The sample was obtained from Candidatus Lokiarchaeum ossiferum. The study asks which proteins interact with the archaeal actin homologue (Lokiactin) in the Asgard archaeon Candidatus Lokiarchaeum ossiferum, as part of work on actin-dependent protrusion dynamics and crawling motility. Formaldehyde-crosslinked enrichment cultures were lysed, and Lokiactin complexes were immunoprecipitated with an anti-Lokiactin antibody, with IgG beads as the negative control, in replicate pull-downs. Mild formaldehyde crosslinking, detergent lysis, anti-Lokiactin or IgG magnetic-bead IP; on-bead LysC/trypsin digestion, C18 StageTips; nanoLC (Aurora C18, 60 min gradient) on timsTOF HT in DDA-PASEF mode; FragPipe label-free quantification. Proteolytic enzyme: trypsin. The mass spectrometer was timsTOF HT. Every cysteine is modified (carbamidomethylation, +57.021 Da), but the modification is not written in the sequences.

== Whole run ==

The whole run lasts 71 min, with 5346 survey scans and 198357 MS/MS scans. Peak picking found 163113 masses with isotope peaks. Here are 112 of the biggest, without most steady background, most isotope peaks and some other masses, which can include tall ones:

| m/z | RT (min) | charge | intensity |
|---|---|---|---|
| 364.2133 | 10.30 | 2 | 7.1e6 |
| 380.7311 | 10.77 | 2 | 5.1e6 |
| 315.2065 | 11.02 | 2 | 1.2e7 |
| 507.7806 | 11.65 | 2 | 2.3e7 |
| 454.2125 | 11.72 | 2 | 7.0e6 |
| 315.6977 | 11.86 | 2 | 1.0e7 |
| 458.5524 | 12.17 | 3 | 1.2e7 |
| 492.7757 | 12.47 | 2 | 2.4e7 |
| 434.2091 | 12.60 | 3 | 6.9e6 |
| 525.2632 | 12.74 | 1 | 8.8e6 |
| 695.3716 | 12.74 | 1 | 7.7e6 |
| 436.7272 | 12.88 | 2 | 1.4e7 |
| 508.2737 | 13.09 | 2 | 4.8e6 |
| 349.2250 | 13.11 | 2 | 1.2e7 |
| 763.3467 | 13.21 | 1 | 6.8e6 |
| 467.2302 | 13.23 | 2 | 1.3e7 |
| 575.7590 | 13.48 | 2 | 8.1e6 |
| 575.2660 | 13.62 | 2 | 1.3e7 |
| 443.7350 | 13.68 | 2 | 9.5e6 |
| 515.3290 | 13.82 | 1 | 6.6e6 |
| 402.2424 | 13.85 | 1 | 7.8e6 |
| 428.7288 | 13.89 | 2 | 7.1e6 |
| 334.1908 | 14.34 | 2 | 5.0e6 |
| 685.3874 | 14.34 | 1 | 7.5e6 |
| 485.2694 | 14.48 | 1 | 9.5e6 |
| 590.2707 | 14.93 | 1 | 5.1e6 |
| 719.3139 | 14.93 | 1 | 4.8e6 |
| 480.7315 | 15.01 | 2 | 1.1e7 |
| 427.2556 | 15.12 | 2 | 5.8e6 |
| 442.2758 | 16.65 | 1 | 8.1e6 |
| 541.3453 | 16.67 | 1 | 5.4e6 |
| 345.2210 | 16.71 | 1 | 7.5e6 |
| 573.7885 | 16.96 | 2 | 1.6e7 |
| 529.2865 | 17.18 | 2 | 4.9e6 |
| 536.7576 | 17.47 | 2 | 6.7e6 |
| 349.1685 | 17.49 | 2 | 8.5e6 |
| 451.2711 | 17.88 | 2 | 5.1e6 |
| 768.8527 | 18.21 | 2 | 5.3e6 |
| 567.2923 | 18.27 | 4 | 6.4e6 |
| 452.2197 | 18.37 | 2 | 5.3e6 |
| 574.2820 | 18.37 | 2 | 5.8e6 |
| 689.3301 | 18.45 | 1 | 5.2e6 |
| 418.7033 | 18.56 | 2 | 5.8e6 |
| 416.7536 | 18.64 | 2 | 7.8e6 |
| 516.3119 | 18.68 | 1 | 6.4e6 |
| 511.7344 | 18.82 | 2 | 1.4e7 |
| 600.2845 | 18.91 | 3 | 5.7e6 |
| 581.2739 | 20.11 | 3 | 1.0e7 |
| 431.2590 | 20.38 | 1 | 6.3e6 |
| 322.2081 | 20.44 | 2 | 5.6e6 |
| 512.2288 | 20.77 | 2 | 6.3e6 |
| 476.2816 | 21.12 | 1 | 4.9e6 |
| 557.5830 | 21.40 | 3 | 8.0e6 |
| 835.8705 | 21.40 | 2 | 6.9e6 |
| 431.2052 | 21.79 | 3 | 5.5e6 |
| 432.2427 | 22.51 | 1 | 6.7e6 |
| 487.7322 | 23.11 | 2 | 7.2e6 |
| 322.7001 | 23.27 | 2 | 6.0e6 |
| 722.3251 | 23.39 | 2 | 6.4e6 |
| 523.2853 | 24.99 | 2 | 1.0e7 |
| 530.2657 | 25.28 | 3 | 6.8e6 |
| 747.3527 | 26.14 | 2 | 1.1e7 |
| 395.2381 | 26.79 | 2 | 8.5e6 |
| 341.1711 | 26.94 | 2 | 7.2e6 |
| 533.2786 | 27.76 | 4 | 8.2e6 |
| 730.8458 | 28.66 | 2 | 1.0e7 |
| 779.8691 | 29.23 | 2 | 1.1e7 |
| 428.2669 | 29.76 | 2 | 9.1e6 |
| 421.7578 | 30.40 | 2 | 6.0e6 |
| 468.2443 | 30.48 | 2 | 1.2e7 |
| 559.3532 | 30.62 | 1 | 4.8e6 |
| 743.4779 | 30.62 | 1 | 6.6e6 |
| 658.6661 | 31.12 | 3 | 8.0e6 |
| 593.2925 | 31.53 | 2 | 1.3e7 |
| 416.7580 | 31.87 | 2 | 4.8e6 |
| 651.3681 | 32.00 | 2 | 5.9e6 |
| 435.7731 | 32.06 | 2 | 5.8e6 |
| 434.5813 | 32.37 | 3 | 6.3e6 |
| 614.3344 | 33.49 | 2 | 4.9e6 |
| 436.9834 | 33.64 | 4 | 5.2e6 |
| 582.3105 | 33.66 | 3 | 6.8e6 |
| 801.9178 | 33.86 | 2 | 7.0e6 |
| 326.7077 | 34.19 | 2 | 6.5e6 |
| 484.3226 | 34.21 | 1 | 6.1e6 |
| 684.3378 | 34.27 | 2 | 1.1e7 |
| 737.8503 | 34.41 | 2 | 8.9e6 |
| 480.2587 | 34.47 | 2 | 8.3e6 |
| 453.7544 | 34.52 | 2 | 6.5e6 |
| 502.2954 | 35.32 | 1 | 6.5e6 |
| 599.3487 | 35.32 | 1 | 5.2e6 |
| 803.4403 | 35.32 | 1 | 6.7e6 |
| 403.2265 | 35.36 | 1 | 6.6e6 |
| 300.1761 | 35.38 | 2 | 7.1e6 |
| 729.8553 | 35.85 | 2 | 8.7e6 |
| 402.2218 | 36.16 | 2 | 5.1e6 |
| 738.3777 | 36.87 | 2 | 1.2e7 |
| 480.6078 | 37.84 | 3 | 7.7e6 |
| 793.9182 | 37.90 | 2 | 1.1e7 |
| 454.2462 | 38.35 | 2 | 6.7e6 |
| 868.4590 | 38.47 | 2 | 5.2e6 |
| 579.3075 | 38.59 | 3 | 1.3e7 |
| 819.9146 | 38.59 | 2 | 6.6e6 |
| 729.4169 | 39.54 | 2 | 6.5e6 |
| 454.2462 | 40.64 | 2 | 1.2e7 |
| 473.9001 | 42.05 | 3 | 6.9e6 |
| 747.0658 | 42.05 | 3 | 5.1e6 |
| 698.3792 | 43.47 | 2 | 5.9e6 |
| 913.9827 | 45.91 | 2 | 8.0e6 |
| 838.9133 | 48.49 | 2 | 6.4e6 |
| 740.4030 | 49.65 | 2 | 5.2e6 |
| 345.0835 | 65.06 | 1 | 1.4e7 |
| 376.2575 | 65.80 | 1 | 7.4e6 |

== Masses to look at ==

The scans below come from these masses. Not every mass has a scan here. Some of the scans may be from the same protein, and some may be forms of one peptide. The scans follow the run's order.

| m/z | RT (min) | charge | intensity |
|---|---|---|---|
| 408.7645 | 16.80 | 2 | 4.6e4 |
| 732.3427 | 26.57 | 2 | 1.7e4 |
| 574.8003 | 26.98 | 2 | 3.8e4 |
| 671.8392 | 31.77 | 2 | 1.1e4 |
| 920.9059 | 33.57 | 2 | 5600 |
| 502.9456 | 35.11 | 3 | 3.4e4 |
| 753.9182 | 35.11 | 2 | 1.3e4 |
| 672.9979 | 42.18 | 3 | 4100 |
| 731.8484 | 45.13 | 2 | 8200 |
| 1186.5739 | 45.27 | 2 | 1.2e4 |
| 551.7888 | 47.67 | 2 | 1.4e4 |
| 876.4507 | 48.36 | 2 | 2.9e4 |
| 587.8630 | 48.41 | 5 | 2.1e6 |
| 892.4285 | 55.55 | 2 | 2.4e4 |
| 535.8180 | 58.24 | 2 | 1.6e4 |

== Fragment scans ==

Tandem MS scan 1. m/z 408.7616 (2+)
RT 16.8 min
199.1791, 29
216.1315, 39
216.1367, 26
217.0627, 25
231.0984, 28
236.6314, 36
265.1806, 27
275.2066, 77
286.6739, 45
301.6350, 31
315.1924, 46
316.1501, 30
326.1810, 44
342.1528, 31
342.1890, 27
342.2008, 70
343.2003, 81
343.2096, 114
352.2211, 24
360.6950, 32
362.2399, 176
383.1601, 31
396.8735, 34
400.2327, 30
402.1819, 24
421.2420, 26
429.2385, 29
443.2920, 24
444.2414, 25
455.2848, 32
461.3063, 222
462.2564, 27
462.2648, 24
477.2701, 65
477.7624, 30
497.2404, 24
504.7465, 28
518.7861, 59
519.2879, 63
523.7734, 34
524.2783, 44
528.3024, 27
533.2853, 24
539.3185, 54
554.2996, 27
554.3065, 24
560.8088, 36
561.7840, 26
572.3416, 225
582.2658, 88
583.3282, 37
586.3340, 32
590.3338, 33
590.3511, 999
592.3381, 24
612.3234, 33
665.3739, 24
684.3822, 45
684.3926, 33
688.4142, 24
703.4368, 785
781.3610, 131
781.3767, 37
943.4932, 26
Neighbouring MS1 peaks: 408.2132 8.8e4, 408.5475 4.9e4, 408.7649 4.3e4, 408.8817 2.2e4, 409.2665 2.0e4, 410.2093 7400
Top candidate: ILEVSKK [very likely, 95%]
Peak identities:
199.1791, 29 [a_2]
216.1315, 39 [?]
216.1367, 26 [?]
217.0627, 25 [?]
231.0984, 28 [?]
236.6314, 36 [?]
265.1806, 27 [?]
275.2066, 77 [y_2]
286.6739, 45 [y_5-H2O++]
301.6350, 31 [?]
315.1924, 46 [?]
316.1501, 30 [EVS internal]
326.1810, 44 [?]
342.1528, 31 [?]
342.1890, 27 [?]
342.2008, 70 [LEV internal]
343.2003, 81 [?]
343.2096, 114 [y_6-H2O++]
352.2211, 24 [y_6++]
360.6950, 32 [?]
362.2399, 176 [y_3]
383.1601, 31 [?]
396.8735, 34 [?]
400.2327, 30 [?]
402.1819, 24 [?]
421.2420, 26 [?]
429.2385, 29 [?]
443.2920, 24 [y_4-H2O]
444.2414, 25 [?]
455.2848, 32 [b_4]
461.3063, 222 [y_4]
462.2564, 27 [?]
462.2648, 24 [?]
477.2701, 65 [?]
477.7624, 30 [?]
497.2404, 24 [?]
504.7465, 28 [?]
518.7861, 59 [?]
519.2879, 63 [?]
523.7734, 34 [?]
524.2783, 44 [?]
528.3024, 27 [?]
533.2853, 24 [?]
539.3185, 54 [?]
554.2996, 27 [?]
554.3065, 24 [?]
560.8088, 36 [?]
561.7840, 26 [?]
572.3416, 225 [y_5-H2O]
582.2658, 88 [?]
583.3282, 37 [?]
586.3340, 32 [?]
590.3338, 33 [?]
590.3511, 999 [y_5]
592.3381, 24 [?]
612.3234, 33 [?]
665.3739, 24 [?]
684.3822, 45 [?]
684.3926, 33 [?]
688.4142, 24 [?]
703.4368, 785 [y_6]
781.3610, 131 [?]
781.3767, 37 [?]
943.4932, 26 [?]

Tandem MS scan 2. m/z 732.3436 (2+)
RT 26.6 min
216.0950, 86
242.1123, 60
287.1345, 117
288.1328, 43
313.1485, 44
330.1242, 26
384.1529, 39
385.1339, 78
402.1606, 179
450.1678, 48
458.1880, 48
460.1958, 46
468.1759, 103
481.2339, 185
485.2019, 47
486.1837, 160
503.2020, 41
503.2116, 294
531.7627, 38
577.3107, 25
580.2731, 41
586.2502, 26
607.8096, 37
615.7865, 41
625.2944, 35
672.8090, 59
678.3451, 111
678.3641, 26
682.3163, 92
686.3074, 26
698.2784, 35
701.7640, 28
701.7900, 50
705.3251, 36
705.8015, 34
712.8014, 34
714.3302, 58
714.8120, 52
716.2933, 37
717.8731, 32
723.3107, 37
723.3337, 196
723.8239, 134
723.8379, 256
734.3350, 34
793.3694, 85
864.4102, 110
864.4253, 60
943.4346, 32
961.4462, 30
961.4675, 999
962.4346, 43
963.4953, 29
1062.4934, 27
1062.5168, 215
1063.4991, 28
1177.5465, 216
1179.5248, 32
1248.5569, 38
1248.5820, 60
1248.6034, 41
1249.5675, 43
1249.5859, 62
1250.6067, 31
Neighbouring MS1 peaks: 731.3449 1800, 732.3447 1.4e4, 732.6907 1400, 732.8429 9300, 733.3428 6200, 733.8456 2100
Top candidate: TNADTPQ[+0.9840]MASDAIK [likely, 70%]
Peak identities:
216.0950, 86 [b_2]
242.1123, 60 [?]
287.1345, 117 [b_3]
288.1328, 43 [?]
313.1485, 44 [?]
330.1242, 26 [?]
384.1529, 39 [b_4-H2O]
385.1339, 78 [b_4-NH3]
402.1606, 179 [b_4]
450.1678, 48 [?]
458.1880, 48 [?]
460.1958, 46 [?]
468.1759, 103 [?]
481.2339, 185 [y_9++]
485.2019, 47 [b_5-H2O]
486.1837, 160 [b_5-NH3]
503.2020, 41 [?]
503.2116, 294 [b_5]
531.7627, 38 [y_10++]
577.3107, 25 [?]
580.2731, 41 [y_11-H2O++]
586.2502, 26 [?]
607.8096, 37 [?]
615.7865, 41 [y_12-H2O++]
625.2944, 35 [?]
672.8090, 59 [y_13-H2O++]
678.3451, 111 [?]
678.3641, 26 [?]
682.3163, 92 [?]
686.3074, 26 [?]
698.2784, 35 [?]
701.7640, 28 [?]
701.7900, 50 [?]
705.3251, 36 [?]
705.8015, 34 [?]
712.8014, 34 [?]
714.3302, 58 [?]
714.8120, 52 [?]
716.2933, 37 [?]
717.8731, 32 [?]
723.3107, 37 [?]
723.3337, 196 [precursor-H2O++]
723.8239, 134 [precursor-NH3++]
723.8379, 256 [precursor-H2O++ isotope]
734.3350, 34 [?]
793.3694, 85 [?]
864.4102, 110 [y_8]
864.4253, 60 [?]
943.4346, 32 [?]
961.4462, 30 [?]
961.4675, 999 [y_9]
962.4346, 43 [?]
963.4953, 29 [?]
1062.4934, 27 [?]
1062.5168, 215 [y_10]
1063.4991, 28 [?]
1177.5465, 216 [y_11]
1179.5248, 32 [?]
1248.5569, 38 [?]
1248.5820, 60 [y_12]
1248.6034, 41 [?]
1249.5675, 43 [?]
1249.5859, 62 [y_12 isotope]
1250.6067, 31 [?]

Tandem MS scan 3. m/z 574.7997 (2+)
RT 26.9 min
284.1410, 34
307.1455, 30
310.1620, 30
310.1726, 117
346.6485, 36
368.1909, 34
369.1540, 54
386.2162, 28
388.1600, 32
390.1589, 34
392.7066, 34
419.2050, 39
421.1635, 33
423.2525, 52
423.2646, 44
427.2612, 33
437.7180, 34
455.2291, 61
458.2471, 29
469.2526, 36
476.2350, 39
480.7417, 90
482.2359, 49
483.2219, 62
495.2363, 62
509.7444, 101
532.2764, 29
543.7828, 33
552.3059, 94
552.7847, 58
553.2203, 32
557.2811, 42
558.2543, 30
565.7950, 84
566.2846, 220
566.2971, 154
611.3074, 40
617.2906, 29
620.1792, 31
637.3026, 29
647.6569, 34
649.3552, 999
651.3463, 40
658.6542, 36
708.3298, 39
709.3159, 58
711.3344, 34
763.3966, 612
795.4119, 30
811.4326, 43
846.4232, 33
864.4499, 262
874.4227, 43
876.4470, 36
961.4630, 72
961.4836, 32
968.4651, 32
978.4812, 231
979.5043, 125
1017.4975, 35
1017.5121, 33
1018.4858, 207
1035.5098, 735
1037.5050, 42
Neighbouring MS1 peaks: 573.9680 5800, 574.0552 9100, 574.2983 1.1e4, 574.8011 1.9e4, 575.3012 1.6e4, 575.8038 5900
Top candidate: LGNTNPEIYK [near certain, 99%]
Peak identities:
284.1410, 34 [?]
307.1455, 30 [?]
310.1620, 30 [?]
310.1726, 117 [y_2]
346.6485, 36 [?]
368.1909, 34 [b_4-H2O]
369.1540, 54 [?]
386.2162, 28 [?]
388.1600, 32 [?]
390.1589, 34 [?]
392.7066, 34 [?]
419.2050, 39 [?]
421.1635, 33 [?]
423.2525, 52 [?]
423.2646, 44 [y_3]
427.2612, 33 [?]
437.7180, 34 [?]
455.2291, 61 [?]
458.2471, 29 [?]
469.2526, 36 [?]
476.2350, 39 [?]
480.7417, 90 [y_8-H2O++]
482.2359, 49 [b_5-H2O]
483.2219, 62 [b_5-NH3]
495.2363, 62 [?]
509.7444, 101 [y_9-NH3++]
532.2764, 29 [?]
543.7828, 33 [?]
552.3059, 94 [y_4]
552.7847, 58 [?]
553.2203, 32 [?]
557.2811, 42 [?]
558.2543, 30 [?]
565.7950, 84 [precursor-H2O++]
566.2846, 220 [precursor-NH3++]
566.2971, 154 [?]
611.3074, 40 [?]
617.2906, 29 [?]
620.1792, 31 [?]
637.3026, 29 [?]
647.6569, 34 [?]
649.3552, 999 [y_5]
651.3463, 40 [?]
658.6542, 36 [?]
708.3298, 39 [b_7-H2O]
709.3159, 58 [b_7-NH3]
711.3344, 34 [?]
763.3966, 612 [y_6]
795.4119, 30 [?]
811.4326, 43 [?]
846.4232, 33 [y_7-H2O]
864.4499, 262 [y_7]
874.4227, 43 [?]
876.4470, 36 [?]
961.4630, 72 [y_8-NH3]
961.4836, 32 [?]
968.4651, 32 [?]
978.4812, 231 [y_8]
979.5043, 125 [?]
1017.4975, 35 [y_9-H2O]
1017.5121, 33 [?]
1018.4858, 207 [y_9-NH3]
1035.5098, 735 [y_9]
1037.5050, 42 [?]

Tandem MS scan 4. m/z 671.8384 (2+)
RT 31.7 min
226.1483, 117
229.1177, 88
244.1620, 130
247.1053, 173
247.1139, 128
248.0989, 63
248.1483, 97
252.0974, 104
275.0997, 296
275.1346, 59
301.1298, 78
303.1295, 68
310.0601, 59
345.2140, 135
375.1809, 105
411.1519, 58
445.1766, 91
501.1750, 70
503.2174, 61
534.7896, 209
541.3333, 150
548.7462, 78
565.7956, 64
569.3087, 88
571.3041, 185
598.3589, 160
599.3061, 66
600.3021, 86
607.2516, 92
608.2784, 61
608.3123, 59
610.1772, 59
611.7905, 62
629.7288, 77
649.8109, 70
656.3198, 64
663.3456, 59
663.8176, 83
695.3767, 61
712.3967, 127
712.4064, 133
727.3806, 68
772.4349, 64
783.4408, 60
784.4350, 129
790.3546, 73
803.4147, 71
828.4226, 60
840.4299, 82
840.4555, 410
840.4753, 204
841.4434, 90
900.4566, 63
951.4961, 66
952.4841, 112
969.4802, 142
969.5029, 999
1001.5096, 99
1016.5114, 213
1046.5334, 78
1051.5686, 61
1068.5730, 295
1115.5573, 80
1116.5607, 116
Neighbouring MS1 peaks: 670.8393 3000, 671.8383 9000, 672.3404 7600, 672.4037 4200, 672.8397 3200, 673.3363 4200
Top candidate: unassigned

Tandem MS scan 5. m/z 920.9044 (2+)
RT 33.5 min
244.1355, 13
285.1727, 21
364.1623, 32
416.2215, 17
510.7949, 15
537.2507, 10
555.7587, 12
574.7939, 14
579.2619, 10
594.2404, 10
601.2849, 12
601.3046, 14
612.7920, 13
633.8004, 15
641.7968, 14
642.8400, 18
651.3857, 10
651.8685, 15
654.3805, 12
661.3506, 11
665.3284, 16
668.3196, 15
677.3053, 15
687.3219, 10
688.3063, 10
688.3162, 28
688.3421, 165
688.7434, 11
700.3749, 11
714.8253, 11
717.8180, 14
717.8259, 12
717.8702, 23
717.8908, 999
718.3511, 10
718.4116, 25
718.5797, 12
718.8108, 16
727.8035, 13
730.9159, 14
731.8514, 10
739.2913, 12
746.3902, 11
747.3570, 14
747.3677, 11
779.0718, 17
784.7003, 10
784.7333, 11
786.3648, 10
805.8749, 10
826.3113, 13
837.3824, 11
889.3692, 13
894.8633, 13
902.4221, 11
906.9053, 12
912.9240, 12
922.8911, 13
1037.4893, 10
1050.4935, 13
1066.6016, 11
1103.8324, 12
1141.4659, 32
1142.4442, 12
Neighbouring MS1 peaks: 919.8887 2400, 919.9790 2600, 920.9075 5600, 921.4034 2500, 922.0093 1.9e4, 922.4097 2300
Top candidate: AASSGGGIVSDLSCQSCGK [likely, 70%]
Peak identities:
244.1355, 13 [?]
285.1727, 21 [?]
364.1623, 32 [y_3]
416.2215, 17 [?]
510.7949, 15 [?]
537.2507, 10 [?]
555.7587, 12 [?]
574.7939, 14 [?]
579.2619, 10 [y_5]
594.2404, 10 [?]
601.2849, 12 [b_8]
601.3046, 14 [?]
612.7920, 13 [?]
633.8004, 15 [?]
641.7968, 14 [?]
642.8400, 18 [?]
651.3857, 10 [?]
651.8685, 15 [?]
654.3805, 12 [?]
661.3506, 11 [?]
665.3284, 16 [?]
668.3196, 15 [?]
677.3053, 15 [y_12++]
687.3219, 10 [?]
688.3063, 10 [?]
688.3162, 28 [?]
688.3421, 165 [?]
688.7434, 11 [?]
700.3749, 11 [b_9]
714.8253, 11 [?]
717.8180, 14 [?]
717.8259, 12 [?]
717.8702, 23 [?]
717.8908, 999 [?]
718.3511, 10 [?]
718.4116, 25 [?]
718.5797, 12 [?]
718.8108, 16 [?]
727.8035, 13 [?]
730.9159, 14 [?]
731.8514, 10 [?]
739.2913, 12 [y_6]
746.3902, 11 [?]
747.3570, 14 [?]
747.3677, 11 [?]
779.0718, 17 [?]
784.7003, 10 [?]
784.7333, 11 [?]
786.3648, 10 [?]
805.8749, 10 [?]
826.3113, 13 [y_7]
837.3824, 11 [?]
889.3692, 13 [?]
894.8633, 13 [?]
902.4221, 11 [b_11]
906.9053, 12 [?]
912.9240, 12 [?]
922.8911, 13 [?]
1037.4893, 10 [?]
1050.4935, 13 [?]
1066.6016, 11 [?]
1103.8324, 12 [?]
1141.4659, 32 [y_10]
1142.4442, 12 [?]

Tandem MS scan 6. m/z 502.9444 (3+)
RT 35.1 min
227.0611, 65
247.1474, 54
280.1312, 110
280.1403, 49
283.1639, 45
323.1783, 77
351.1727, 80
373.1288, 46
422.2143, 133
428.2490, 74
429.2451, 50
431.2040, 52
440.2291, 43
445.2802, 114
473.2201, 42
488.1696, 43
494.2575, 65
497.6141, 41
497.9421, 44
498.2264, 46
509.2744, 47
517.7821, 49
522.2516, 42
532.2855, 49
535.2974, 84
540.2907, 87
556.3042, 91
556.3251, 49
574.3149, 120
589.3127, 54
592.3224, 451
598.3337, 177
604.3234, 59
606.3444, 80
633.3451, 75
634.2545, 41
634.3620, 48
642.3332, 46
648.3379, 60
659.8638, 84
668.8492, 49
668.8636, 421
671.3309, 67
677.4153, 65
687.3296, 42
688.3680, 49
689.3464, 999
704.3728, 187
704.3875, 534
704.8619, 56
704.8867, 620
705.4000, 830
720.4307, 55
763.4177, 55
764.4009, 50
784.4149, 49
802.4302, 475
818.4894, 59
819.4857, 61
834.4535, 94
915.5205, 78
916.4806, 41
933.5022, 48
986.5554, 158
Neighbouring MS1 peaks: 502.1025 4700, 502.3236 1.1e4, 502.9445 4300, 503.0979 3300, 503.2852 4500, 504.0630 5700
Top candidate: VAAAHAAILDEQGKL [near certain, 99%]
Peak identities:
227.0611, 65 [?]
247.1474, 54 [?]
280.1312, 110 [?]
280.1403, 49 [AAH internal]
283.1639, 45 [?]
323.1783, 77 [?]
351.1727, 80 [?]
373.1288, 46 [?]
422.2143, 133 [?]
428.2490, 74 [y_4-NH3]
429.2451, 50 [?]
431.2040, 52 [?]
440.2291, 43 [?]
445.2802, 114 [y_4]
473.2201, 42 [?]
488.1696, 43 [?]
494.2575, 65 [?]
497.6141, 41 [?]
497.9421, 44 [?]
498.2264, 46 [?]
509.2744, 47 [?]
517.7821, 49 [?]
522.2516, 42 [?]
532.2855, 49 [?]
535.2974, 84 [?]
540.2907, 87 [?]
556.3042, 91 [y_5-H2O]
556.3251, 49 [?]
574.3149, 120 [y_5]
589.3127, 54 [y_11-NH3++]
592.3224, 451 [b_7]
598.3337, 177 [?]
604.3234, 59 [?]
606.3444, 80 [?]
633.3451, 75 [y_12++]
634.2545, 41 [?]
634.3620, 48 [?]
642.3332, 46 [?]
648.3379, 60 [?]
659.8638, 84 [y_13-H2O++]
668.8492, 49 [?]
668.8636, 421 [y_13++]
671.3309, 67 [y_6-H2O]
677.4153, 65 [?]
687.3296, 42 [?]
688.3680, 49 [b_14++]
689.3464, 999 [y_6]
704.3728, 187 [?]
704.3875, 534 [y_14++]
704.8619, 56 [?]
704.8867, 620 [y_14++ isotope]
705.4000, 830 [b_8]
720.4307, 55 [?]
763.4177, 55 [?]
764.4009, 50 [?]
784.4149, 49 [y_7-H2O]
802.4302, 475 [y_7]
818.4894, 59 [b_9]
819.4857, 61 [b_9 isotope]
834.4535, 94 [?]
915.5205, 78 [y_8]
916.4806, 41 [?]
933.5022, 48 [b_10]
986.5554, 158 [y_9]

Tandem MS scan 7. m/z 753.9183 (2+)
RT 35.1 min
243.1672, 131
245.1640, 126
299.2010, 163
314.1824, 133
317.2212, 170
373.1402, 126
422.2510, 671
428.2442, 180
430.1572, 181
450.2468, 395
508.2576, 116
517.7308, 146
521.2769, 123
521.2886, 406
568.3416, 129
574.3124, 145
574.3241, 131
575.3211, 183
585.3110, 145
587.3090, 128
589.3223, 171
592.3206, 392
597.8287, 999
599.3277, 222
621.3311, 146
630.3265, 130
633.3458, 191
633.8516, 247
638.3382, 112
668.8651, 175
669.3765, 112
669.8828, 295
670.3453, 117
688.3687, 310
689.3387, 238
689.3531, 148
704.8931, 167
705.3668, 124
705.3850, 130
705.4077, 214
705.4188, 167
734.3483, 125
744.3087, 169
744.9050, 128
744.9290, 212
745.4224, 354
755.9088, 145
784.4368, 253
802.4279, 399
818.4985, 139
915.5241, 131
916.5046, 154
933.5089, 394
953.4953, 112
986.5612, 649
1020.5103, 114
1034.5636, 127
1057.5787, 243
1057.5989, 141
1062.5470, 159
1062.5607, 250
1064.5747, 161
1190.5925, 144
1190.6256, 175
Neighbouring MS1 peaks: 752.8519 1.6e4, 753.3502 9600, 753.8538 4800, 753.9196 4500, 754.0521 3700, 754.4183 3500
The same neutral mass as scan 6, in a different charge state and at about the same time. Recurring here: that scan's b_14++, y_5, y_6, y_7, y_8, y_9, y_12++ and y_13++.
Top candidate: VAAAHAAILDEQGKL [near certain, 99%]
Peak identities:
243.1672, 131 [y_2-NH3]
245.1640, 126 [?]
299.2010, 163 [?]
314.1824, 133 [QGK internal]
317.2212, 170 [y_3]
373.1402, 126 [?]
422.2510, 671 [a_5]
428.2442, 180 [y_4-NH3]
430.1572, 181 [DEQG internal]
450.2468, 395 [b_5]
508.2576, 116 [?]
517.7308, 146 [?]
521.2769, 123 [?]
521.2886, 406 [b_6]
568.3416, 129 [?]
574.3124, 145 [b_7-H2O]
574.3241, 131 [y_5]
575.3211, 183 [?]
585.3110, 145 [?]
587.3090, 128 [b_12-NH3++]
589.3223, 171 [y_11-NH3++]
592.3206, 392 [b_7]
597.8287, 999 [y_11++]
599.3277, 222 [?]
621.3311, 146 [?]
630.3265, 130 [?]
633.3458, 191 [y_12++]
633.8516, 247 [y_12++ isotope]
638.3382, 112 [?]
668.8651, 175 [y_13++]
669.3765, 112 [?]
669.8828, 295 [?]
670.3453, 117 [?]
688.3687, 310 [b_14++]
689.3387, 238 [?]
689.3531, 148 [y_6]
704.8931, 167 [?]
705.3668, 124 [?]
705.3850, 130 [?]
705.4077, 214 [b_8]
705.4188, 167 [?]
734.3483, 125 [?]
744.3087, 169 [?]
744.9050, 128 [precursor-H2O++]
744.9290, 212 [?]
745.4224, 354 [?]
755.9088, 145 [?]
784.4368, 253 [?]
802.4279, 399 [y_7]
818.4985, 139 [b_9]
915.5241, 131 [y_8]
916.5046, 154 [?]
933.5089, 394 [b_10]
953.4953, 112 [?]
986.5612, 649 [y_9]
1020.5103, 114 [?]
1034.5636, 127 [a_11]
1057.5787, 243 [y_10]
1057.5989, 141 [?]
1062.5470, 159 [?]
1062.5607, 250 [b_11]
1064.5747, 161 [?]
1190.5925, 144 [?]
1190.6256, 175 [b_12]

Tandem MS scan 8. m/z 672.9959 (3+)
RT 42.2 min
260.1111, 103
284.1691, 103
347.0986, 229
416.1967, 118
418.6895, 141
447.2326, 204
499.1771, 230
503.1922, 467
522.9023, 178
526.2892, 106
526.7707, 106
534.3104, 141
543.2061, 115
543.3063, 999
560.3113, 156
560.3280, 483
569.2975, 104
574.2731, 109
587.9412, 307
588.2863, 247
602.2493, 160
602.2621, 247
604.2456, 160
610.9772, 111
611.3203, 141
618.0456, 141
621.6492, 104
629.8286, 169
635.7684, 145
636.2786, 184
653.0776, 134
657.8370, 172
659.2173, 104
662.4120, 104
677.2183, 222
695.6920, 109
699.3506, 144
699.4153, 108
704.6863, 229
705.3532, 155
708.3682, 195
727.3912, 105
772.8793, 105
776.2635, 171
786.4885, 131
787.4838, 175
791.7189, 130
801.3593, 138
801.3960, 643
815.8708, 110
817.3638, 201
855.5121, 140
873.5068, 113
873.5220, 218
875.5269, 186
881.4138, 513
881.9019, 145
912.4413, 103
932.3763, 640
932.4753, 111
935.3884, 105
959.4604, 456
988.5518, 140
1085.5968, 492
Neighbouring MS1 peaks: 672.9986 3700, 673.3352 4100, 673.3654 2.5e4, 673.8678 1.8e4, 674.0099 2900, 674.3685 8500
Top candidate: VGVCGETGGDPDSILLYHK [near certain, 99%]
Peak identities:
260.1111, 103 [?]
284.1691, 103 [y_2]
347.0986, 229 [?]
416.1967, 118 [b_4]
418.6895, 141 [?]
447.2326, 204 [y_3]
499.1771, 230 [?]
503.1922, 467 [?]
522.9023, 178 [?]
526.2892, 106 [PDSIL internal]
526.7707, 106 [?]
534.3104, 141 [?]
543.2061, 115 [?]
543.3063, 999 [y_9++]
560.3113, 156 [y_4]
560.3280, 483 [?]
569.2975, 104 [?]
574.2731, 109 [?]
587.9412, 307 [y_16+++]
588.2863, 247 [?]
602.2493, 160 [?]
602.2621, 247 [b_6]
604.2456, 160 [?]
610.9772, 111 [?]
611.3203, 141 [?]
618.0456, 141 [?]
621.6492, 104 [?]
629.8286, 169 [?]
635.7684, 145 [?]
636.2786, 184 [?]
653.0776, 134 [?]
657.8370, 172 [y_12++]
659.2173, 104 [?]
662.4120, 104 [?]
677.2183, 222 [?]
695.6920, 109 [?]
699.3506, 144 [y_13-H2O++]
699.4153, 108 [?]
704.6863, 229 [?]
705.3532, 155 [?]
708.3682, 195 [y_13++]
727.3912, 105 [?]
772.8793, 105 [y_14++]
776.2635, 171 [?]
786.4885, 131 [y_6]
787.4838, 175 [?]
791.7189, 130 [?]
801.3593, 138 [?]
801.3960, 643 [y_15++]
815.8708, 110 [?]
817.3638, 201 [b_9]
855.5121, 140 [y_7-H2O]
873.5068, 113 [?]
873.5220, 218 [y_7]
875.5269, 186 [?]
881.4138, 513 [y_16++]
881.9019, 145 [?]
912.4413, 103 [?]
932.3763, 640 [b_10]
932.4753, 111 [?]
935.3884, 105 [?]
959.4604, 456 [y_18++]
988.5518, 140 [y_8]
1085.5968, 492 [y_9]

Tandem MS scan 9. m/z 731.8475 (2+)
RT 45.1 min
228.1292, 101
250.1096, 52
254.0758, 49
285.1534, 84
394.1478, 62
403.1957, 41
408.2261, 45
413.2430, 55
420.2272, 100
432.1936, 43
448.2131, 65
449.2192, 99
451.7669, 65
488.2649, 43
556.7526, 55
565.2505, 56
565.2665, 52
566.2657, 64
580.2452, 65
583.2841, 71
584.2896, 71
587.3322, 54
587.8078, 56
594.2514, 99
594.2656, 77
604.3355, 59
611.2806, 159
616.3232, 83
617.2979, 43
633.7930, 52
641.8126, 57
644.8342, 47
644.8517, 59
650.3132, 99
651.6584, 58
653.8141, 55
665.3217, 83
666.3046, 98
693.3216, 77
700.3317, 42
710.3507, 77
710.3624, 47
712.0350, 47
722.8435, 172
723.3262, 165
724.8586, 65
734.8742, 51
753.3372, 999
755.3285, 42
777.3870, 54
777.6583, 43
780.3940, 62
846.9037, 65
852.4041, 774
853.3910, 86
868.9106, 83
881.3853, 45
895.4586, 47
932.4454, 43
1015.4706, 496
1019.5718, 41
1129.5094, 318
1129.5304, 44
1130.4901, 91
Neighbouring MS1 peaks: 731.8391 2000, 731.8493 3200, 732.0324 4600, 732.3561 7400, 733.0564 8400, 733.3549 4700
Top candidate: YGLNYVSCSPFR [near certain, 99%]
Peak identities:
228.1292, 101 [?]
250.1096, 52 [?]
254.0758, 49 [?]
285.1534, 84 [GLN internal]
394.1478, 62 [?]
403.1957, 41 [?]
408.2261, 45 [?]
413.2430, 55 [?]
420.2272, 100 [a_4]
432.1936, 43 [?]
448.2131, 65 [b_4]
449.2192, 99 [?]
451.7669, 65 [?]
488.2649, 43 [y_4-H2O]
556.7526, 55 [y_9-NH3++]
565.2505, 56 [y_9++]
565.2665, 52 [?]
566.2657, 64 [?]
580.2452, 65 [?]
583.2841, 71 [a_5]
584.2896, 71 [?]
587.3322, 54 [?]
587.8078, 56 [?]
594.2514, 99 [b_5-NH3]
594.2656, 77 [?]
604.3355, 59 [?]
611.2806, 159 [b_5]
616.3232, 83 [?]
617.2979, 43 [?]
633.7930, 52 [?]
641.8126, 57 [?]
644.8342, 47 [?]
644.8517, 59 [?]
650.3132, 99 [y_11++]
651.6584, 58 [?]
653.8141, 55 [?]
665.3217, 83 [?]
666.3046, 98 [y_5]
693.3216, 77 [b_6-NH3]
700.3317, 42 [?]
710.3507, 77 [b_6]
710.3624, 47 [?]
712.0350, 47 [?]
722.8435, 172 [precursor-H2O++]
723.3262, 165 [precursor-NH3++]
724.8586, 65 [?]
734.8742, 51 [?]
753.3372, 999 [y_6]
755.3285, 42 [?]
777.3870, 54 [?]
777.6583, 43 [?]
780.3940, 62 [?]
846.9037, 65 [?]
852.4041, 774 [y_7]
853.3910, 86 [?]
868.9106, 83 [?]
881.3853, 45 [?]
895.4586, 47 [?]
932.4454, 43 [?]
1015.4706, 496 [y_8]
1019.5718, 41 [?]
1129.5094, 318 [y_9]
1129.5304, 44 [?]
1130.4901, 91 [?]

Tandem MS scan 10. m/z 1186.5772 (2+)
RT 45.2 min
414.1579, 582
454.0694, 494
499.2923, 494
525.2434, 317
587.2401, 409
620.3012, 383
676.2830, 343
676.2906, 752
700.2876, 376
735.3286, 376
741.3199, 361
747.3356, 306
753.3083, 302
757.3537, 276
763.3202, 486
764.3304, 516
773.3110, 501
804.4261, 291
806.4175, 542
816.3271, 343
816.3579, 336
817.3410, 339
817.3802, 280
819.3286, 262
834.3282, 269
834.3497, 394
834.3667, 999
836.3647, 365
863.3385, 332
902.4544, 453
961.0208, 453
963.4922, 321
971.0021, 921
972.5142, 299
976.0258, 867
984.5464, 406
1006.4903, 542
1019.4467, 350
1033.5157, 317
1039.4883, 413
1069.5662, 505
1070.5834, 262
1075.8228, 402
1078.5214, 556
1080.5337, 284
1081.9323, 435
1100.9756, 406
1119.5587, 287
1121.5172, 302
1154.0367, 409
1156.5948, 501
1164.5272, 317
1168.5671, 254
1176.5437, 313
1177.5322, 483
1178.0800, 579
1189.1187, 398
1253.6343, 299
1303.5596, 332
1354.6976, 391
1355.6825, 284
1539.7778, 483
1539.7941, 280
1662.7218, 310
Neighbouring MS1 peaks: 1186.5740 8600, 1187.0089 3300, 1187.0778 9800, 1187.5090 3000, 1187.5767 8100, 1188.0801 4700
Top candidate: SEGSAPFSAPSTPSPAPFSAPSAPK [near certain, 99%]
Peak identities:
414.1579, 582 [b_5-H2O]
454.0694, 494 [?]
499.2923, 494 [y_5]
525.2434, 317 [?]
587.2401, 409 [?]
620.3012, 383 [?]
676.2830, 343 [?]
676.2906, 752 [b_7]
700.2876, 376 [?]
735.3286, 376 [a_8]
741.3199, 361 [?]
747.3356, 306 [?]
753.3083, 302 [?]
757.3537, 276 [?]
763.3202, 486 [b_8]
764.3304, 516 [?]
773.3110, 501 [?]
804.4261, 291 [y_8]
806.4175, 542 [?]
816.3271, 343 [?]
816.3579, 336 [b_9-H2O]
817.3410, 339 [?]
817.3802, 280 [?]
819.3286, 262 [?]
834.3282, 269 [?]
834.3497, 394 [?]
834.3667, 999 [b_9]
836.3647, 365 [?]
863.3385, 332 [?]
902.4544, 453 [?]
961.0208, 453 [?]
963.4922, 321 [?]
971.0021, 921 [y_20++]
972.5142, 299 [y_10]
976.0258, 867 [?]
984.5464, 406 [?]
1006.4903, 542 [y_21++]
1019.4467, 350 [?]
1033.5157, 317 [?]
1039.4883, 413 [?]
1069.5662, 505 [y_11]
1070.5834, 262 [?]
1075.8228, 402 [?]
1078.5214, 556 [y_23++]
1080.5337, 284 [?]
1081.9323, 435 [?]
1100.9756, 406 [?]
1119.5587, 287 [?]
1121.5172, 302 [?]
1154.0367, 409 [?]
1156.5948, 501 [y_12]
1164.5272, 317 [?]
1168.5671, 254 [?]
1176.5437, 313 [?]
1177.5322, 483 [?]
1178.0800, 579 [precursor-NH3++]
1189.1187, 398 [?]
1253.6343, 299 [y_13]
1303.5596, 332 [b_14]
1354.6976, 391 [y_14]
1355.6825, 284 [?]
1539.7778, 483 [?]
1539.7941, 280 [?]
1662.7218, 310 [?]

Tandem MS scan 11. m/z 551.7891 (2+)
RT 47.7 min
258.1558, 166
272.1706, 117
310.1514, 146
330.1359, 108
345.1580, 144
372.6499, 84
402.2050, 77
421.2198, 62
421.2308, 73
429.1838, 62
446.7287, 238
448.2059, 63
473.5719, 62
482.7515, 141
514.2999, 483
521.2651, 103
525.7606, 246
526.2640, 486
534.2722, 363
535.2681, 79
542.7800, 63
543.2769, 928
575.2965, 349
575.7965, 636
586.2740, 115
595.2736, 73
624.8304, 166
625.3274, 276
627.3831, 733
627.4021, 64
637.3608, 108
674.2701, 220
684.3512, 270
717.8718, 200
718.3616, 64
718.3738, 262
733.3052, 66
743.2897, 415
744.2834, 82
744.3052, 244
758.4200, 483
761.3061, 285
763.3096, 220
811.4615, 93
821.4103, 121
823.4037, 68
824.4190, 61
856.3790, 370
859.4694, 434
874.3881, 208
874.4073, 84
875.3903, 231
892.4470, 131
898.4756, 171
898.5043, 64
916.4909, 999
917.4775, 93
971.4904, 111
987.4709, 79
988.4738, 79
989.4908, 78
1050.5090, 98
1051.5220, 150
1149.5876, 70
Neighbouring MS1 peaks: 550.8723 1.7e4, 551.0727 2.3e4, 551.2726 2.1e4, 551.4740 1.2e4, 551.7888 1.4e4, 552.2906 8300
Top candidate: WGTMIEIPR [near certain, 99%]
Peak identities:
258.1558, 166 [?]
272.1706, 117 [y_2]
310.1514, 146 [?]
330.1359, 108 [?]
345.1580, 144 [b_3]
372.6499, 84 [?]
402.2050, 77 [?]
421.2198, 62 [?]
421.2308, 73 [y_7-H2O++]
429.1838, 62 [?]
446.7287, 238 [?]
448.2059, 63 [?]
473.5719, 62 [?]
482.7515, 141 [?]
514.2999, 483 [y_4]
521.2651, 103 [?]
525.7606, 246 [?]
526.2640, 486 [?]
534.2722, 363 [?]
535.2681, 79 [?]
542.7800, 63 [precursor-H2O++]
543.2769, 928 [precursor-NH3++]
575.2965, 349 [?]
575.7965, 636 [?]
586.2740, 115 [?]
595.2736, 73 [?]
624.8304, 166 [?]
625.3274, 276 [?]
627.3831, 733 [y_5]
627.4021, 64 [?]
637.3608, 108 [?]
674.2701, 220 [?]
684.3512, 270 [?]
717.8718, 200 [?]
718.3616, 64 [?]
718.3738, 262 [?]
733.3052, 66 [?]
743.2897, 415 [?]
744.2834, 82 [?]
744.3052, 244 [?]
758.4200, 483 [y_6]
761.3061, 285 [?]
763.3096, 220 [?]
811.4615, 93 [?]
821.4103, 121 [?]
823.4037, 68 [?]
824.4190, 61 [?]
856.3790, 370 [?]
859.4694, 434 [y_7]
874.3881, 208 [?]
874.4073, 84 [?]
875.3903, 231 [?]
892.4470, 131 [?]
898.4756, 171 [y_8-H2O]
898.5043, 64 [?]
916.4909, 999 [y_8]
917.4775, 93 [?]
971.4904, 111 [?]
987.4709, 79 [?]
988.4738, 79 [?]
989.4908, 78 [?]
1050.5090, 98 [?]
1051.5220, 150 [?]
1149.5876, 70 [?]

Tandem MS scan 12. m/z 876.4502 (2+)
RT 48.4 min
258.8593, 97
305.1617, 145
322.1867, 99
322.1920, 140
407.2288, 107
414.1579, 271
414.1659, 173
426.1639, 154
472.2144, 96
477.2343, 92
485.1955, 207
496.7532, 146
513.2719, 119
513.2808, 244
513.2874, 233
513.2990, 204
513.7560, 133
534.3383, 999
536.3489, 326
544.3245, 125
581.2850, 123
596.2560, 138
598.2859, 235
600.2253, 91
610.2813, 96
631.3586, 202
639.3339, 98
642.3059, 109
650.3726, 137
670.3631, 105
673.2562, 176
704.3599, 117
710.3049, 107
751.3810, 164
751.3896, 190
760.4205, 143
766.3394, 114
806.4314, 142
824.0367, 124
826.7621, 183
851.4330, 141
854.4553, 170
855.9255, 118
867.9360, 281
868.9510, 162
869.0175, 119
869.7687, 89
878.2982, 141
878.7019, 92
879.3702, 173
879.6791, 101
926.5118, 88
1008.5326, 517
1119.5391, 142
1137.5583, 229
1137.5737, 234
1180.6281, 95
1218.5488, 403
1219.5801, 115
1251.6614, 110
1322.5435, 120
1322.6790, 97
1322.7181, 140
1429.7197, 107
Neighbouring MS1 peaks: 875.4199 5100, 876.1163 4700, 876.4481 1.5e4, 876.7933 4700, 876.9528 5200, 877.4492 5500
Top candidate: SYYAIEGYRDIVFR [near certain, 99%]
Peak identities:
258.8593, 97 [?]
305.1617, 145 [y_2-NH3]
322.1867, 99 [y_2]
322.1920, 140 [?]
407.2288, 107 [?]
414.1579, 271 [?]
414.1659, 173 [b_3]
426.1639, 154 [?]
472.2144, 96 [?]
477.2343, 92 [YAIE internal]
485.1955, 207 [b_4]
496.7532, 146 [?]
513.2719, 119 [?]
513.2808, 244 [y_8++]
513.2874, 233 [?]
513.2990, 204 [?]
513.7560, 133 [?]
534.3383, 999 [y_4]
536.3489, 326 [?]
544.3245, 125 [?]
581.2850, 123 [?]
596.2560, 138 [?]
598.2859, 235 [b_5]
600.2253, 91 [?]
610.2813, 96 [?]
631.3586, 202 [y_5-H2O]
639.3339, 98 [?]
642.3059, 109 [?]
650.3726, 137 [?]
670.3631, 105 [?]
673.2562, 176 [?]
704.3599, 117 [?]
710.3049, 107 [?]
751.3810, 164 [?]
751.3896, 190 [y_12++]
760.4205, 143 [?]
766.3394, 114 [b_7-H2O]
806.4314, 142 [?]
824.0367, 124 [?]
826.7621, 183 [?]
851.4330, 141 [?]
854.4553, 170 [?]
855.9255, 118 [?]
867.9360, 281 [precursor-NH3++]
868.9510, 162 [?]
869.0175, 119 [?]
869.7687, 89 [?]
878.2982, 141 [?]
878.7019, 92 [?]
879.3702, 173 [?]
879.6791, 101 [?]
926.5118, 88 [?]
1008.5326, 517 [y_8-NH3]
1119.5391, 142 [?]
1137.5583, 229 [?]
1137.5737, 234 [y_9-NH3]
1180.6281, 95 [?]
1218.5488, 403 [b_10]
1219.5801, 115 [?]
1251.6614, 110 [?]
1322.5435, 120 [?]
1322.6790, 97 [?]
1322.7181, 140 [?]
1429.7197, 107 [?]

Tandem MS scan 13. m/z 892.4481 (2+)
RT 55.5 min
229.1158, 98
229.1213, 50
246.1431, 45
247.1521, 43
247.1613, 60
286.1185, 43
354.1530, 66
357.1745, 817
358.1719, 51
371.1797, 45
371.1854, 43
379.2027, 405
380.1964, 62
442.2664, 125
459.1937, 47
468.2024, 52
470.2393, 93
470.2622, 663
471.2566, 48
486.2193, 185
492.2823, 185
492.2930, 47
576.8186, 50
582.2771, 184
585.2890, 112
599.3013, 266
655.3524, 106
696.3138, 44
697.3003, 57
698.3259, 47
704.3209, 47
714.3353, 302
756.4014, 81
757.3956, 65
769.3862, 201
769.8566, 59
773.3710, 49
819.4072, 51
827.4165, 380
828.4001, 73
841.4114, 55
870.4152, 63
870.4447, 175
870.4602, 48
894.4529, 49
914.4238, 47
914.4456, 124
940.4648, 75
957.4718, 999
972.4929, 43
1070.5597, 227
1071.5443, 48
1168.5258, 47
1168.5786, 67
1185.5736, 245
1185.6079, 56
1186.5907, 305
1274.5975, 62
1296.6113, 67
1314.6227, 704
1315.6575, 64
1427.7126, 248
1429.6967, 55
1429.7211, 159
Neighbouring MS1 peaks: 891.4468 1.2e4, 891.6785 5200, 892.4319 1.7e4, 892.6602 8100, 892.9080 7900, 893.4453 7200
Top candidate: [+42.0106]-SVQIEDISNTYIMTK [near certain, 99%]
Peak identities:
229.1158, 98 [b_2]
229.1213, 50 [?]
246.1431, 45 [?]
247.1521, 43 [?]
247.1613, 60 [?]
286.1185, 43 [?]
354.1530, 66 [?]
357.1745, 817 [b_3]
358.1719, 51 [?]
371.1797, 45 [?]
371.1854, 43 [?]
379.2027, 405 [y_3]
380.1964, 62 [?]
442.2664, 125 [a_4]
459.1937, 47 [?]
468.2024, 52 [?]
470.2393, 93 [y_8-H2O++]
470.2622, 663 [b_4]
471.2566, 48 [?]
486.2193, 185 [QIED internal]
492.2823, 185 [y_4]
492.2930, 47 [?]
576.8186, 50 [?]
582.2771, 184 [b_5-NH3]
585.2890, 112 [?]
599.3013, 266 [b_5]
655.3524, 106 [y_5]
696.3138, 44 [b_6-H2O]
697.3003, 57 [b_6-NH3]
698.3259, 47 [?]
704.3209, 47 [?]
714.3353, 302 [b_6]
756.4014, 81 [y_6]
757.3956, 65 [?]
769.3862, 201 [y_13-H2O++]
769.8566, 59 [?]
773.3710, 49 [?]
819.4072, 51 [y_14-NH3++]
827.4165, 380 [b_7]
828.4001, 73 [?]
841.4114, 55 [?]
870.4152, 63 [?]
870.4447, 175 [y_7]
870.4602, 48 [?]
894.4529, 49 [?]
914.4238, 47 [?]
914.4456, 124 [b_8]
940.4648, 75 [?]
957.4718, 999 [y_8]
972.4929, 43 [?]
1070.5597, 227 [y_9]
1071.5443, 48 [?]
1168.5258, 47 [?]
1168.5786, 67 [y_10-NH3]
1185.5736, 245 [y_10]
1185.6079, 56 [?]
1186.5907, 305 [?]
1274.5975, 62 [b_11-H2O]
1296.6113, 67 [y_11-H2O]
1314.6227, 704 [y_11]
1315.6575, 64 [?]
1427.7126, 248 [y_12]
1429.6967, 55 [?]
1429.7211, 159 [?]

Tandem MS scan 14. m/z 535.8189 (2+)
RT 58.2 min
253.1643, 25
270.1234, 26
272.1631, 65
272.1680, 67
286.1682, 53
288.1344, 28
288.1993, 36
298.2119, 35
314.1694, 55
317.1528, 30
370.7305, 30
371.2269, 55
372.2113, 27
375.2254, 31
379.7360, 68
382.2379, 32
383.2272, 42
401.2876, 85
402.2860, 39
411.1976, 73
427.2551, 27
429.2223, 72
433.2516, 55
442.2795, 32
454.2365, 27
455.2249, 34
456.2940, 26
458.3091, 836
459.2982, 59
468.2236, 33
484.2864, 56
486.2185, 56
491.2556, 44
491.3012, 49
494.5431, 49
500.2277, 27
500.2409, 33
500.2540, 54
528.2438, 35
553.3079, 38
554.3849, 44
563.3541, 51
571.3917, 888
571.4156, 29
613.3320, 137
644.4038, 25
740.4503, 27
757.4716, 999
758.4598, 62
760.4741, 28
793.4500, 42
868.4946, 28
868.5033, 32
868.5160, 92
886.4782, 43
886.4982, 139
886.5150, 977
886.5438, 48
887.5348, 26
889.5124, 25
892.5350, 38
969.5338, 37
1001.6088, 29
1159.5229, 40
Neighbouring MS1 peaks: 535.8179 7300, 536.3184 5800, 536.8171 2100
Top candidate: ALEWLGLIR [near certain, 99%]
Peak identities:
253.1643, 25 [?]
270.1234, 26 [?]
272.1631, 65 [?]
272.1680, 67 [?]
286.1682, 53 [?]
288.1344, 28 [?]
288.1993, 36 [y_2]
298.2119, 35 [?]
314.1694, 55 [b_3]
317.1528, 30 [?]
370.7305, 30 [y_6-NH3++]
371.2269, 55 [?]
372.2113, 27 [?]
375.2254, 31 [?]
379.7360, 68 [?]
382.2379, 32 [?]
383.2272, 42 [?]
401.2876, 85 [y_3]
402.2860, 39 [?]
411.1976, 73 [?]
427.2551, 27 [?]
429.2223, 72 [?]
433.2516, 55 [?]
442.2795, 32 [?]
454.2365, 27 [?]
455.2249, 34 [?]
456.2940, 26 [?]
458.3091, 836 [y_4]
459.2982, 59 [?]
468.2236, 33 [?]
484.2864, 56 [?]
486.2185, 56 [?]
491.2556, 44 [?]
491.3012, 49 [y_8-H2O++]
494.5431, 49 [?]
500.2277, 27 [?]
500.2409, 33 [?]
500.2540, 54 [b_4]
528.2438, 35 [?]
553.3079, 38 [?]
554.3849, 44 [?]
563.3541, 51 [?]
571.3917, 888 [y_5]
571.4156, 29 [?]
613.3320, 137 [b_5]
644.4038, 25 [?]
740.4503, 27 [y_6-NH3]
757.4716, 999 [y_6]
758.4598, 62 [?]
760.4741, 28 [?]
793.4500, 42 [?]
868.4946, 28 [?]
868.5033, 32 [y_7-H2O]
868.5160, 92 [?]
886.4782, 43 [?]
886.4982, 139 [?]
886.5150, 977 [y_7]
886.5438, 48 [?]
887.5348, 26 [?]
889.5124, 25 [?]
892.5350, 38 [?]
969.5338, 37 [?]
1001.6088, 29 [?]
1159.5229, 40 [?]

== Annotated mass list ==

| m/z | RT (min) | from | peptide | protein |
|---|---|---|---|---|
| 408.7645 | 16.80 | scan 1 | ILEVSKK | DZANK-type domain-containing protein (A0ABY6HPD2) |
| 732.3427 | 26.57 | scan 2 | TNADTPQ[+0.9840]MASDAIK (uncertain) | pyruvate, phosphate dikinase (A0ABY6HRP1), if the peptide is right |
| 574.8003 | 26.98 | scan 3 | LGNTNPEIYK | pyruvate, phosphate dikinase (A0ABY6HRP1) |
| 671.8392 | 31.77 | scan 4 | no label | - |
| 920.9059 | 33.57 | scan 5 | AASSGGGIVSDLSCQSCGK (uncertain) | DZANK-type domain-containing protein (A0ABY6HPD2), if the peptide is right |
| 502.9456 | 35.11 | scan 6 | VAAAHAAILDEQGKL | pyruvate, phosphate dikinase (A0ABY6HRP1) |
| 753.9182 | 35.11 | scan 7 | VAAAHAAILDEQGKL | pyruvate, phosphate dikinase (A0ABY6HRP1) |
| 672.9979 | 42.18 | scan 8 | VGVCGETGGDPDSILLYHK | pyruvate, phosphate dikinase (A0ABY6HRP1) |
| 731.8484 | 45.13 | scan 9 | YGLNYVSCSPFR | pyruvate, phosphate dikinase (A0ABY6HRP1) |
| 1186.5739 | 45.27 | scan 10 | SEGSAPFSAPSTPSPAPFSAPSAPK | GTP-binding protein (A0ABY6HUZ5) |
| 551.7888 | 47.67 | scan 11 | WGTMIEIPR | pyruvate, phosphate dikinase (A0ABY6HRP1) |
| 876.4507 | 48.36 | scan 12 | SYYAIEGYRDIVFR | DZANK-type domain-containing protein (A0ABY6HPD2) |
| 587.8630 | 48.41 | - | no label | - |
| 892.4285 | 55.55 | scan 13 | [+42.0106]-SVQIEDISNTYIMTK | DZANK-type domain-containing protein (A0ABY6HPD2) |
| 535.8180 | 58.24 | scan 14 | ALEWLGLIR | - |

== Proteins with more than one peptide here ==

- Scans 1, 12 and 13: 3 peptides of DZANK-type domain-containing protein (NEF87_000704, A0ABY6HPD2). These scans cover residues 2-16, 79-85 and 94-107 of its 252 residues. Scan 5 may belong here too.
- Scans 3, 6, 7, 8, 9 and 11: 5 peptides of pyruvate, phosphate dikinase (NEF87_001511, A0ABY6HRP1). These scans cover residues 680-689, 752-760, 844-874 and 880-894 of its 894 residues. Scan 2 may belong here too.